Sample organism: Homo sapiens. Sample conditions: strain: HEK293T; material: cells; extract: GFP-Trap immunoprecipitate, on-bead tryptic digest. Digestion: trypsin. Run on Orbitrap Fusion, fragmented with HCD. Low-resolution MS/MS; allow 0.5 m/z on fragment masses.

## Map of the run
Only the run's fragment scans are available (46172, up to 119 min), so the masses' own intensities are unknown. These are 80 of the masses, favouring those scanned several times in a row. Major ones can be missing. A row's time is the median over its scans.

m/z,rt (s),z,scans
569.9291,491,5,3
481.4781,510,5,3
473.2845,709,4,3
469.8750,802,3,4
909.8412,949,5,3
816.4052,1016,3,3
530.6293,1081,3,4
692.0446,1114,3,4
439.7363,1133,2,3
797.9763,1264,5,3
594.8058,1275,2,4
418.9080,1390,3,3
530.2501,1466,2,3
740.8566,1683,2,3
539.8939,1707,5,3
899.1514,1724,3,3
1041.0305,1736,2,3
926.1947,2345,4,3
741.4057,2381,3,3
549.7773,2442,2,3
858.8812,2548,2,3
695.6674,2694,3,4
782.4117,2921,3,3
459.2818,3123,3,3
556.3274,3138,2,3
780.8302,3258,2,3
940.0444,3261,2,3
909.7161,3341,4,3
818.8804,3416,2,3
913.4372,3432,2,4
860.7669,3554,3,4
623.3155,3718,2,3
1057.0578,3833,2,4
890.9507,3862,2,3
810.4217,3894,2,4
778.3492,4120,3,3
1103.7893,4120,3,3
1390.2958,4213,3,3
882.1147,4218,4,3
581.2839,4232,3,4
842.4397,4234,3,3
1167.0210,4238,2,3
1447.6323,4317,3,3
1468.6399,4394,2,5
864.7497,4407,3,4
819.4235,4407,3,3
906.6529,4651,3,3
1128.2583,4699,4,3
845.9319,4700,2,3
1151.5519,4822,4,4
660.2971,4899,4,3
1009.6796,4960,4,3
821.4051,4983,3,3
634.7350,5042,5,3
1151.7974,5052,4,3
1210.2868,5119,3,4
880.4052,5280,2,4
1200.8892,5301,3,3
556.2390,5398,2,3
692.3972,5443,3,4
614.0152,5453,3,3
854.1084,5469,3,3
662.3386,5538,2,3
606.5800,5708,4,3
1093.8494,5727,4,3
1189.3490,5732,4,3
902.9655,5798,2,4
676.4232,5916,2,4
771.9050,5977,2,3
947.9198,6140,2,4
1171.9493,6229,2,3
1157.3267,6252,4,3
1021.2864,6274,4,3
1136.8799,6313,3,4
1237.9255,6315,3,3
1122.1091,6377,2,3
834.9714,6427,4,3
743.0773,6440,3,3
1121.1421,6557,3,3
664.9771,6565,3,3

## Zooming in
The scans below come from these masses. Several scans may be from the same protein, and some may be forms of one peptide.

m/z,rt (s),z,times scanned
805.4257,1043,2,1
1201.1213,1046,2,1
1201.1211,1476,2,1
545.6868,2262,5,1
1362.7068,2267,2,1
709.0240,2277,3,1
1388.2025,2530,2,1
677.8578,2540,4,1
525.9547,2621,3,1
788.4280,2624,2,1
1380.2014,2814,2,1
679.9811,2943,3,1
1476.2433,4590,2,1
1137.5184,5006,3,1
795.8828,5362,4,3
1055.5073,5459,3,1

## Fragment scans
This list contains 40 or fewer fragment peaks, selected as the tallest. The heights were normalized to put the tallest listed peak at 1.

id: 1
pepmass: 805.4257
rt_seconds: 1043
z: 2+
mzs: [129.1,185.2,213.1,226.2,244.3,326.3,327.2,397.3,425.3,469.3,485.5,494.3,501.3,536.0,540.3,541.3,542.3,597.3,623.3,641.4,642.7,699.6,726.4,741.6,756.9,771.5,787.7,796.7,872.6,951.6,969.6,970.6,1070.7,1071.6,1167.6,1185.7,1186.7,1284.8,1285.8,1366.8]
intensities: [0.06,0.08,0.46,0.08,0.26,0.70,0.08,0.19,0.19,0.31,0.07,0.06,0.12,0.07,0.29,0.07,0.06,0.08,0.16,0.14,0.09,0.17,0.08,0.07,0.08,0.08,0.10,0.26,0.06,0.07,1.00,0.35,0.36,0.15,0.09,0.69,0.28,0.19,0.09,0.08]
Shortlist:
1. PDLVDTPTSSKPQPK (99%)
Protein: Proliferation marker protein Ki-67 (MKI67, P46013)
Peak assignments: 129.1 (y1-H2O) | 185.2 (a2) | 213.1 (b2) | 226.2 (y2-H2O) | 244.3 (y2) | 326.3 (b3) | 397.3 (a4) | 425.3 (b4) | 469.3 (y4) | 485.5 (y9 2+) | 536.0 (y10 2+) | 540.3 (b5) | 541.3 (b5 M+1) | 597.3 (y5) | 623.3 (b6-H2O) | 641.4 (b6) | 699.6 (y13 2+) | 756.9 (y14 2+) | 771.5 (y7) | 796.7 (precursor-H2O 2+) | 872.6 (y8) | 951.6 (y9-H2O) | 969.6 (y9) | 970.6 (y9 M+1) | 1070.7 (y10) | 1071.6 (y10 M+1) | 1167.6 (y11-H2O) | 1185.7 (y11) | 1186.7 (y11 M+1) | 1284.8 (y12) | 1285.8 (y12 M+1) | 1366.8 (b13)

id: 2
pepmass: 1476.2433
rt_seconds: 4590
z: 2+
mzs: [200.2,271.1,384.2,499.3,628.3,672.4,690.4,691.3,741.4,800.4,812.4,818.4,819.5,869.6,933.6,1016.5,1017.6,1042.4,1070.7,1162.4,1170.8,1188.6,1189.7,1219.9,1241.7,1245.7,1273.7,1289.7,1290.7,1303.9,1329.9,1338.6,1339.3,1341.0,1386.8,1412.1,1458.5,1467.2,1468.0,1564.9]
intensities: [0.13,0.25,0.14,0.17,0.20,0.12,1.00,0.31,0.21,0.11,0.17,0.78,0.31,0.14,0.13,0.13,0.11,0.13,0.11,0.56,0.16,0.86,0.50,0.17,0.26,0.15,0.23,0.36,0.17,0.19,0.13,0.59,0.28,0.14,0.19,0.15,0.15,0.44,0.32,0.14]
Shortlist:
1. AQALEDLAGFKELFQTPGTDKPTTDEK selected as M+1 (98%)
Protein: Proliferation marker protein Ki-67 (MKI67, P46013)
Peak assignments: 200.2 (b2) | 271.1 (b3) | 384.2 (b4) | 628.3 (b6) | 672.4 (y6-H2O) | 690.4 (y6) | 691.3 (y6 M+1) | 741.4 (b7) | 800.4 (y7-H2O) | 812.4 (b8) | 818.4 (y7) | 819.5 (y7 M+1) | 869.6 (b9) | 933.6 (y8) | 1016.5 (b10) | 1017.6 (b10 M+1) | 1162.4 (y21 2+) | 1188.6 (y11) | 1189.7 (y11 M+1) | 1219.9 (y22 2+) | 1245.7 (a12) | 1273.7 (b12) | 1289.7 (y12) | 1290.7 (y12 M+1) | 1341.0 (y24 2+) | 1386.8 (b13) | 1467.2 (precursor-H2O 2+) | 1564.9 (y14)

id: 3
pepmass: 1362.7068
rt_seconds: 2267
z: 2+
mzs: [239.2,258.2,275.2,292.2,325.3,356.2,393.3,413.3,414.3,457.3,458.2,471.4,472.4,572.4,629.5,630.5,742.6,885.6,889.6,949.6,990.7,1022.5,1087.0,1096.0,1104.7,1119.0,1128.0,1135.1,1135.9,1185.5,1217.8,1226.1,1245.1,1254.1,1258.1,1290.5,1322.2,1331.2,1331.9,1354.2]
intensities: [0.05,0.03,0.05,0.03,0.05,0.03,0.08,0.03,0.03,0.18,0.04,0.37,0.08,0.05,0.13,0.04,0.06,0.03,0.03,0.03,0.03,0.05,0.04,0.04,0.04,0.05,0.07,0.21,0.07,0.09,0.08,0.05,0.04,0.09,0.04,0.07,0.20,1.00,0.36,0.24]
Shortlist:
1. AM(+15.99)HTPKPAVGEEKDINTFLGTPVQK (99%)
Protein: Proliferation marker protein Ki-67 (MKI67, P46013)
Peak assignments: 258.2 (y2-NH3) | 275.2 (y2) | 356.2 (b3) | 457.3 (b4) | 458.2 (b4 M+1) | 471.4 (y4) | 472.4 (y4 M+1) | 572.4 (y5) | 629.5 (y6) | 630.5 (y6 M+1) | 742.6 (y7) | 889.6 (y8) | 949.6 (b9) | 990.7 (y9) | 1104.7 (y10) | 1135.1 (y21 2+) | 1185.5 (y22 2+) | 1217.8 (y11) | 1254.1 (y23 2+)

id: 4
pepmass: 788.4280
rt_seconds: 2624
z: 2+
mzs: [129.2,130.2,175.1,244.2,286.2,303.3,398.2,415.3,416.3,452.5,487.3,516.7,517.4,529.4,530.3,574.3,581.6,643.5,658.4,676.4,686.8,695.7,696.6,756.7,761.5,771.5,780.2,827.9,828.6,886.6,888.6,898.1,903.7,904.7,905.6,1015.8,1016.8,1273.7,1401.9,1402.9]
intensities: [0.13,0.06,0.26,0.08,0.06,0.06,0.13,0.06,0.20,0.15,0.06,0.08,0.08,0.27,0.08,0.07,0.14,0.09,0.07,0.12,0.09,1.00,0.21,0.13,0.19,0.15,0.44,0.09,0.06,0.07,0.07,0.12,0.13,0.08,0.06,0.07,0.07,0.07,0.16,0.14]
Shortlist:
1. ADVEEEFLALRKR (99%)
Protein: Proliferation marker protein Ki-67 (MKI67, P46013)
Peak assignments: 175.1 (y1) | 286.2 (b3) | 303.3 (y2) | 398.2 (b4-NH3) | 415.3 (b4) | 452.5 (y7 2+) | 581.6 (y9 2+) | 643.5 (y5) | 695.7 (y11 2+) | 756.7 (y6) | 886.6 (y7-NH3) | 903.7 (y7) | 904.7 (y7 M+1) | 1015.8 (y8-NH3) | 1401.9 (b12) | 1402.9 (b12 M+1)

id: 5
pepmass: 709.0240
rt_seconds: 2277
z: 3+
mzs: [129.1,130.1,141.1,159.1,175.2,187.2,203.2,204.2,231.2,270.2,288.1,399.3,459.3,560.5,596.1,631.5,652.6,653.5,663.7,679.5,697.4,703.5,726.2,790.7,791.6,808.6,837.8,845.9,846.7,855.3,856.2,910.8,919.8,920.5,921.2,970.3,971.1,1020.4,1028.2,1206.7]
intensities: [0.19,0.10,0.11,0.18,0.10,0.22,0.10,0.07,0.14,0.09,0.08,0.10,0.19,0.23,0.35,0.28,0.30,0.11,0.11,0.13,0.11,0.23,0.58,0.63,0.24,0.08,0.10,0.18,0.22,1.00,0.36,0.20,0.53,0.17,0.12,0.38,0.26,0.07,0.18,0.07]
Shortlist:
1. ADTEEEFLAFRKQTPSAGK (99%)
Protein: Proliferation marker protein Ki-67 (MKI67, P46013)
Peak assignments: 129.1 (y1-H2O) | 159.1 (a2) | 187.2 (b2) | 270.2 (b3-H2O) | 288.1 (b3) | 399.3 (b4-H2O) | 459.3 (y5) | 560.5 (y6 or y10 2+) | 596.1 (y11 2+) | 652.6 (y12 2+) | 703.5 (precursor-H2O 3+) | 726.2 (y13 2+) | 790.7 (y14 2+) | 855.3 (y15 2+) | 910.8 (y16-H2O 2+) | 919.8 (y16 2+) | 970.3 (y17 2+)

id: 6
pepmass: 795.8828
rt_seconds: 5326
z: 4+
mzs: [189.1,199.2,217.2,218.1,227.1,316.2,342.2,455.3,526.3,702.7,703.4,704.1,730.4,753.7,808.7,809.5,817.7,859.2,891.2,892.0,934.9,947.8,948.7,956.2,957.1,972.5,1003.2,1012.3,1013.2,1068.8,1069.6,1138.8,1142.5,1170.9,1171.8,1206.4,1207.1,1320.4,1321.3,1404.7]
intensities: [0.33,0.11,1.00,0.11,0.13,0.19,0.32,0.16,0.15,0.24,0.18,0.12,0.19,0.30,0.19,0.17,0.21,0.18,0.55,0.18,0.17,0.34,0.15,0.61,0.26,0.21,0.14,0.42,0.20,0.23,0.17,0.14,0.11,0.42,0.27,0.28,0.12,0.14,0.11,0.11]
Shortlist:
1. SEVPEDLAGFIELFQTPSHTKESM(+15.99)TNEK (90%)
Protein: Proliferation marker protein Ki-67 (MKI67, P46013)
Peak assignments: 189.1 (a2) | 199.2 (b2-H2O) | 217.2 (b2) | 316.2 (b3) | 753.7 (y13 2+) | 817.7 (y14 2+) | 891.2 (y15 2+) | 947.8 (y16 2+) | 956.2 (y25 3+) | 1012.3 (y17 2+ or b27 3+) | 1068.8 (y18 2+) | 1142.5 (y19 2+) | 1170.9 (y20 2+) | 1206.4 (y21 2+) | 1320.4 (y23 2+) | 1404.7 (y12)

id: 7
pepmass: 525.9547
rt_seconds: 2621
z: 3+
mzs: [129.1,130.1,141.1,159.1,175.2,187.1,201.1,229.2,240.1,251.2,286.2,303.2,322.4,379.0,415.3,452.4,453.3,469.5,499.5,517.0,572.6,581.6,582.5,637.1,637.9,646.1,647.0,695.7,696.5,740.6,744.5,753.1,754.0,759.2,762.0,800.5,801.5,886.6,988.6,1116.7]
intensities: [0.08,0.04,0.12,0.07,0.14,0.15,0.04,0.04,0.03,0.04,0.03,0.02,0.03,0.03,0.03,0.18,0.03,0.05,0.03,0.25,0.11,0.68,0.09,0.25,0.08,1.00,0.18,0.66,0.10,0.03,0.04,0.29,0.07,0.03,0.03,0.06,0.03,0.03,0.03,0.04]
The same neutral mass as scan 4, in a different charge state and at about the same time. Recurring here: scan 4's b4, y1, y2, y7 2+, y9 2+ and y11 2+.
Shortlist:
1. ADVEEEFLALRKR (99%)
Protein: Proliferation marker protein Ki-67 (MKI67, P46013)
Peak assignments: 159.1 (a2) | 175.2 (y1) | 187.1 (b2) | 303.2 (y2) | 322.4 (y5 2+) | 379.0 (y6 2+) | 415.3 (b4) | 452.4 (y7 2+) | 517.0 (y8 2+) | 572.6 (y4 or y9-H2O 2+) | 581.6 (y9 2+) | 637.1 (y10-H2O 2+ or b11 2+) | 646.1 (y10 2+) | 695.7 (y11 2+) | 753.1 (y12 2+) | 886.6 (y7-NH3)

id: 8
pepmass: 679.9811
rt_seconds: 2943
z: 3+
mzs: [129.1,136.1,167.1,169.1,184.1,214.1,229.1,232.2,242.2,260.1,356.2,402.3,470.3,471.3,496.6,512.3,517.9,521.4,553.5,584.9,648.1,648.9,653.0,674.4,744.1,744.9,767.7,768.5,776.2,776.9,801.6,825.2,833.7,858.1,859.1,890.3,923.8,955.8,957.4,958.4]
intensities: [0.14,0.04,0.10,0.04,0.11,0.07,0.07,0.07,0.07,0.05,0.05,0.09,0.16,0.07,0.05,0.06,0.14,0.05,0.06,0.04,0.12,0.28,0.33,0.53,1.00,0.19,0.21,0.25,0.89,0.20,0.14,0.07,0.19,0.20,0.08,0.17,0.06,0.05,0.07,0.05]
Shortlist:
1. QMLDPANYGTGM(+15.99)ERWPR (99%)
Protein: Proliferation marker protein Ki-67 (MKI67, P46013)
Peak assignments: 136.1 (imm Y) | 232.2 (a2) | 242.2 (b2-H2O) | 260.1 (b2) | 356.2 (b3-NH3) | 470.3 (b4-H2O) | 517.9 (y13 3+) | 553.5 (y9 2+) | 648.1 (b12 2+) | 674.4 (precursor-H2O 3+) | 776.2 (y13 2+) | 833.7 (y14 2+) | 890.3 (y15 2+ or y6) | 955.8 (y16 2+)

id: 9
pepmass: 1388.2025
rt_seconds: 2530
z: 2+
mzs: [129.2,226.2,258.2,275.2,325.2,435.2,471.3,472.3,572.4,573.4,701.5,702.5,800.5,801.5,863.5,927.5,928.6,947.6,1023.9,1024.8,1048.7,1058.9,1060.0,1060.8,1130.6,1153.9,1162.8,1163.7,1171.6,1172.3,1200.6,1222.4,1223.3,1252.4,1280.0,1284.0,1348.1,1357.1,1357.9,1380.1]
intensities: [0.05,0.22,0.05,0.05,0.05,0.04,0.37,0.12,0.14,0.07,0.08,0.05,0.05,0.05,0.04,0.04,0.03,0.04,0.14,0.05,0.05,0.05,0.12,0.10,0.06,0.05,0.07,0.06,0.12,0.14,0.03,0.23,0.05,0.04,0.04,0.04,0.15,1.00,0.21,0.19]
Shortlist:
1. AM(+15.99)DTPKPAVSDEKNINTFVETPVQK (90%)
Protein: Proliferation marker protein Ki-67 (MKI67, P46013)
Peak assignments: 129.2 (y1-H2O) | 258.2 (y2-NH3) | 275.2 (y2) | 435.2 (b4) | 471.3 (y4) | 472.3 (y4 M+1) | 572.4 (y5) | 701.5 (y6) | 800.5 (y7) | 927.5 (b9) | 947.6 (y8) | 1048.7 (y9) | 1058.9 (y19 2+) | 1162.8 (y10) | 1171.6 (y21 2+) | 1380.1 (precursor-NH3 2+)

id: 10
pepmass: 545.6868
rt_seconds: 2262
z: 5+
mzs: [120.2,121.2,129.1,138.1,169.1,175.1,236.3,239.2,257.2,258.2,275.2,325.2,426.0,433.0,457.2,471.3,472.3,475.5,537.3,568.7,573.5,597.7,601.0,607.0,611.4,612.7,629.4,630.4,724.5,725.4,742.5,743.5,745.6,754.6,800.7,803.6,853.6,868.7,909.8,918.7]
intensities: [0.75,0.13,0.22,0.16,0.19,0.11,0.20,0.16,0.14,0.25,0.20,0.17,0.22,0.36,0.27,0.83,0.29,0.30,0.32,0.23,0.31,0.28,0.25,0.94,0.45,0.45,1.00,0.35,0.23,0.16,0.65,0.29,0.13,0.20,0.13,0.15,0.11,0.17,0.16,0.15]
The same neutral mass as scan 3, at another charge and at about the same time. Recurring here: that scan's b4, y2, y4, y6 and y7.
Shortlist:
1. AM(+15.99)HTPKPAVGEEKDINTFLGTPVQK (99%)
Protein: Proliferation marker protein Ki-67 (MKI67, P46013)
Peak assignments: 120.2 (imm F) | 129.1 (y1-H2O) | 138.1 (y2 2+) | 236.3 (y4 2+) | 257.2 (y2-H2O) | 258.2 (y2-NH3) | 275.2 (y2) | 426.0 (b8 2+) | 457.2 (b4) | 471.3 (y4) | 472.3 (y4 M+1) | 475.5 (b9 2+) | 611.4 (y6-H2O) | 612.7 (b17 3+) | 629.4 (y6) | 630.4 (y6 M+1) | 724.5 (y7-H2O or y20 3+) | 742.5 (y7) | 743.5 (y7 M+1) | 745.6 (b14-H2O 2+) | 754.6 (b14 2+) | 918.7 (b17 2+)

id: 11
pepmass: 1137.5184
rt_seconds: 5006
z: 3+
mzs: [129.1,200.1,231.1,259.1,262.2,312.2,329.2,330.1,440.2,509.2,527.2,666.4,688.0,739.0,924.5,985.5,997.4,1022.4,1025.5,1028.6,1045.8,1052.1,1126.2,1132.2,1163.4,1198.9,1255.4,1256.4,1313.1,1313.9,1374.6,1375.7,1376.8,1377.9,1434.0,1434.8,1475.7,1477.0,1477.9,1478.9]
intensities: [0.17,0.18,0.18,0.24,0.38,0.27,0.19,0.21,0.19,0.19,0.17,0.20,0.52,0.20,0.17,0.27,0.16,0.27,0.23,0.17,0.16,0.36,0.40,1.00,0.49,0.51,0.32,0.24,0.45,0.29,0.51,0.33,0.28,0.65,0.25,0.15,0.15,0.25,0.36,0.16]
Shortlist:
1. EEAQSLEDLAGFKELFQTPDHTEESTTDDK (99%)
Protein: Proliferation marker protein Ki-67 (MKI67, P46013)
Peak assignments: 129.1 (y1-H2O) | 231.1 (a2) | 259.1 (b2) | 262.2 (y2) | 312.2 (b3-H2O) | 330.1 (b3) | 440.2 (b4-H2O) | 527.2 (b5-H2O) | 666.4 (y6) | 688.0 (y12 2+) | 924.5 (y8) | 985.5 (y26 3+) | 997.4 (y17 2+ or b9-H2O) | 1025.5 (y9) | 1045.8 (y28-H2O 3+ or y28-NH3 3+) | 1163.4 (y20 2+) | 1198.9 (y21 2+) | 1255.4 (y22 2+) | 1313.1 (y23 2+) | 1374.6 (y12) | 1375.7 (y12 M+1) | 1434.0 (y25 2+) | 1475.7 (y13) | 1477.0 (y26 2+)

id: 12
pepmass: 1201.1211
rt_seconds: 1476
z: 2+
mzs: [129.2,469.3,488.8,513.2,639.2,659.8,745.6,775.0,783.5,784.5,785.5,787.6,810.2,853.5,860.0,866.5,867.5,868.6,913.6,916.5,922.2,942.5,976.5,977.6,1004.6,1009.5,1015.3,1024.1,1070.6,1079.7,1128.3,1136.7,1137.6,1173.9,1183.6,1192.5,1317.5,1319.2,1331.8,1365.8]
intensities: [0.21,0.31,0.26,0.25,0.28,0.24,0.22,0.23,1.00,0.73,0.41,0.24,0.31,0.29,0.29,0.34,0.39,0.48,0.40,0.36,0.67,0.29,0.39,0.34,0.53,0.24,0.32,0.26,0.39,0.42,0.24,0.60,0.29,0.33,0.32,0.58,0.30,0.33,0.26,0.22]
Relative to scan 1, the neutral mass is about 791.39 Da heavier. Shared peaks include that scan's y4 and y10. Shifted by that mass: that scan's b2 to 1004.6 (b9 here), b5 to 1331.8 (b12 here).
Shortlist:
1. VSYRASQPDLVDTPTSSKPQPK (90%)
Protein: Proliferation marker protein Ki-67 (MKI67, P46013)
Peak assignments: 129.2 (y1-H2O) | 469.3 (y4) | 1004.6 (b9) | 1070.6 (y10) | 1079.7 (b20 2+) | 1128.3 (b21 2+) | 1192.5 (precursor-H2O 2+) | 1331.8 (b12)

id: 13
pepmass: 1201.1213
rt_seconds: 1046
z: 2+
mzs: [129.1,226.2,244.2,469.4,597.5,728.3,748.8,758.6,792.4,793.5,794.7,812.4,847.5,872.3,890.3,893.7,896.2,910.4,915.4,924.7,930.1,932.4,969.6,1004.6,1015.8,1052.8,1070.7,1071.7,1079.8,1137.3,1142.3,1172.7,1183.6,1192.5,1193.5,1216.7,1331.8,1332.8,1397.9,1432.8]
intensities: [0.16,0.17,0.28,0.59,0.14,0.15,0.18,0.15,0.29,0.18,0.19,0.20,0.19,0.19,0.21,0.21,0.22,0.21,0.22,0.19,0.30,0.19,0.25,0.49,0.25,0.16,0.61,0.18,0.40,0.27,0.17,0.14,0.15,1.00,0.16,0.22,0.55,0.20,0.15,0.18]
The same precursor as scan 12, but 7 min earlier. The peaks in common include that scan's b9, b12, b20 2+, y4 and y10.
Shortlist:
1. VSYRASQPDLVDTPTSSKPQPK (90%)
Protein: Proliferation marker protein Ki-67 (MKI67, P46013)
Peak assignments: 129.1 (y1-H2O) | 226.2 (y2-H2O) | 244.2 (y2) | 469.4 (y4) | 597.5 (y5) | 792.4 (b7) | 793.5 (b7 M+1) | 969.6 (y9) | 1004.6 (b9) | 1015.8 (b19 2+) | 1070.7 (y10) | 1071.7 (y10 M+1) | 1079.8 (b20 2+) | 1192.5 (precursor-H2O 2+) | 1216.7 (b11) | 1331.8 (b12) | 1332.8 (b12 M+1) | 1397.9 (y13) | 1432.8 (b13)

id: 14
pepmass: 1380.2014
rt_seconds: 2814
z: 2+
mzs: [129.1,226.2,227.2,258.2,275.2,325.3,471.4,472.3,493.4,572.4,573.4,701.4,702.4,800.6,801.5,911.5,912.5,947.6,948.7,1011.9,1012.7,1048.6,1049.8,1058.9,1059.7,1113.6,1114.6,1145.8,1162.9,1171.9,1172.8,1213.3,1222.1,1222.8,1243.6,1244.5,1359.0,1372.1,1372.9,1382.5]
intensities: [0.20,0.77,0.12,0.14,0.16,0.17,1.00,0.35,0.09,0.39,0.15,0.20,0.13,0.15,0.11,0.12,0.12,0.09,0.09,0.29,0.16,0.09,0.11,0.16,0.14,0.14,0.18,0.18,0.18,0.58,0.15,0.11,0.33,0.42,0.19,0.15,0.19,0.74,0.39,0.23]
Compared with scan 9, the neutral mass is about 16.00 Da lighter. Shared peaks include that scan's y2, y4, y5, y6, y7, y8, y9 and y19 2+. Shifted by that mass: scan 9's b9 to 911.5.
Shortlist:
1. AMDTPKPAVSDEKNINTFVETPVQK (99%)
Protein: Proliferation marker protein Ki-67 (MKI67, P46013)
Peak assignments: 129.1 (y1-H2O) | 258.2 (y2-NH3) | 275.2 (y2) | 471.4 (y4) | 472.3 (y4 M+1) | 572.4 (y5) | 573.4 (y5 M+1) | 701.4 (y6) | 800.6 (y7) | 911.5 (b9) | 947.6 (y8) | 1048.6 (y9) | 1049.8 (y19-H2O 2+) | 1058.9 (y19 2+) | 1113.6 (b11) | 1222.1 (y22 2+) | 1372.1 (precursor-NH3 2+)

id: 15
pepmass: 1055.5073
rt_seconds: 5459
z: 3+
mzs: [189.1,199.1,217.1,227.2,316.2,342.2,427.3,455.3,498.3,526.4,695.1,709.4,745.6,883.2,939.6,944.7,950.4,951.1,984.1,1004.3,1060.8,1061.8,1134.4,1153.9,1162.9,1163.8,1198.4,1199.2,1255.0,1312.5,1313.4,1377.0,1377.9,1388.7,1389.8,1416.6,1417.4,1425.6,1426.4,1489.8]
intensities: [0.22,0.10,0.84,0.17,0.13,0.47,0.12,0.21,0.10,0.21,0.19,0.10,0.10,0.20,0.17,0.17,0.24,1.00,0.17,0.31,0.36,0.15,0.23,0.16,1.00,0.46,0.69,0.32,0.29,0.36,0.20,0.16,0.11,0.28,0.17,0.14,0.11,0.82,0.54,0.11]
Compared with scan 6, the neutral mass is about 16.00 Da lighter. The peaks in common include scan 6's b2 and b3. Moved by the same mass, divided by the ion's charge: that scan's y12 to 1388.7, y13 2+ to 745.6, y15 2+ to 883.2, y16 2+ to 939.6, y18 2+ to 1060.8.
Shortlist:
1. SEVPEDLAGFIELFQTPSHTKESMTNEK (99%)
Protein: Proliferation marker protein Ki-67 (MKI67, P46013)
Peak assignments: 189.1 (a2) | 199.1 (b2-H2O) | 217.1 (b2) | 316.2 (b3) | 695.1 (y12 2+) | 709.4 (y6) | 745.6 (y13 2+) | 883.2 (y15 2+) | 939.6 (y16 2+) | 950.4 (y25 3+) | 1004.3 (y17 2+) | 1060.8 (y18 2+) | 1134.4 (y19 2+) | 1162.9 (y20 2+) | 1198.4 (y21 2+) | 1255.0 (y22 2+) | 1312.5 (y23 2+) | 1377.0 (y24 2+) | 1388.7 (y12) | 1389.8 (y12 M+1) | 1425.6 (y25 2+) | 1489.8 (y13)

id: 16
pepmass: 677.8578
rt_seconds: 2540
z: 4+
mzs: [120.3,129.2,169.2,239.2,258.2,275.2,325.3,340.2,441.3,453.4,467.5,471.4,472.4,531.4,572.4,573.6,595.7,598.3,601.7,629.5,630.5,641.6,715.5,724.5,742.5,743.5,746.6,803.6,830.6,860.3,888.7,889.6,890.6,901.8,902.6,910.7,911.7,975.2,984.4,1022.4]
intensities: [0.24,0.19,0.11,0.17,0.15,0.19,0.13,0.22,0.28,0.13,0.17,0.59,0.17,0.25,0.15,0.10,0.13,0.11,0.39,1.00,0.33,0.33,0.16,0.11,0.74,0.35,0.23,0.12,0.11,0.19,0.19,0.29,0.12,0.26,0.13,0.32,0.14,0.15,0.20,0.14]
Compared with scan 10, this peptide measures about 16.00 Da lighter. Shared peaks include scan 10's y2, y4, y6 and y7. Moved by the same mass, divided by the ion's charge: scan 10's b4 to 441.3, b9 2+ to 467.5, b14 2+ to 746.6, b17 2+ to 910.7.
Shortlist:
1. AMHTPKPAVGEEKDINTFLGTPVQK (99%)
Protein: Proliferation marker protein Ki-67 (MKI67, P46013)
Peak assignments: 120.3 (imm F) | 129.2 (y1-H2O) | 258.2 (y2-NH3) | 275.2 (y2) | 340.2 (b3) | 441.3 (b4) | 453.4 (y4-H2O) | 467.5 (b9 2+) | 471.4 (y4) | 472.4 (y4 M+1) | 572.4 (y5) | 629.5 (y6) | 630.5 (y6 M+1) | 724.5 (y7-H2O or y20 3+) | 742.5 (y7) | 743.5 (y7 M+1) | 746.6 (b14 2+) | 860.3 (y15 2+ or b16 2+) | 888.7 (y16 2+) | 889.6 (y8) | 890.6 (y8 M+1) | 910.7 (b17 2+) | 975.2 (b18-H2O 2+) | 984.4 (b18 2+) | 1022.4 (y19 2+)

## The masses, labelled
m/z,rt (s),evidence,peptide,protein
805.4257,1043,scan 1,PDLVDTPTSSKPQPK,MKI67
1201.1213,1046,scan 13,VSYRASQPDLVDTPTSSKPQPK,MKI67
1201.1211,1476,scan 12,VSYRASQPDLVDTPTSSKPQPK,MKI67
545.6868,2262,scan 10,AM(+15.99)HTPKPAVGEEKDINTFLGTPVQK,MKI67
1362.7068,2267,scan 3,AM(+15.99)HTPKPAVGEEKDINTFLGTPVQK,MKI67
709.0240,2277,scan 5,ADTEEEFLAFRKQTPSAGK,MKI67
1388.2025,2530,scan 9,AM(+15.99)DTPKPAVSDEKNINTFVETPVQK,MKI67
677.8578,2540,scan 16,AMHTPKPAVGEEKDINTFLGTPVQK,MKI67
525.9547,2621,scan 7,ADVEEEFLALRKR,MKI67
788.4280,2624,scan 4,ADVEEEFLALRKR,MKI67
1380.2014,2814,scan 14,AMDTPKPAVSDEKNINTFVETPVQK,MKI67
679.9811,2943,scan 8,QMLDPANYGTGM(+15.99)ERWPR,MKI67
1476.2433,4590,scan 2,AQALEDLAGFKELFQTPGTDKPTTDEK selected as M+1,MKI67
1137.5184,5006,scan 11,EEAQSLEDLAGFKELFQTPDHTEESTTDDK,MKI67
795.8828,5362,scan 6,SEVPEDLAGFIELFQTPSHTKESM(+15.99)TNEK,MKI67
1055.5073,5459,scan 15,SEVPEDLAGFIELFQTPSHTKESMTNEK,MKI67

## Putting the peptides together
- Scans 1, 2, 3, 4, 5, 6, 7, 8, 9, 10, 11, 12, 13, 14, 15 and 16: 10 peptides of Proliferation marker protein Ki-67 (MKI67, P46013). These scans cover residues 1704-1731, 1735-1756, 1762-1805, 2048-2064, 2068-2097, 2310-2336, 2367-2379 and 2386-2410 of its 3256 residues.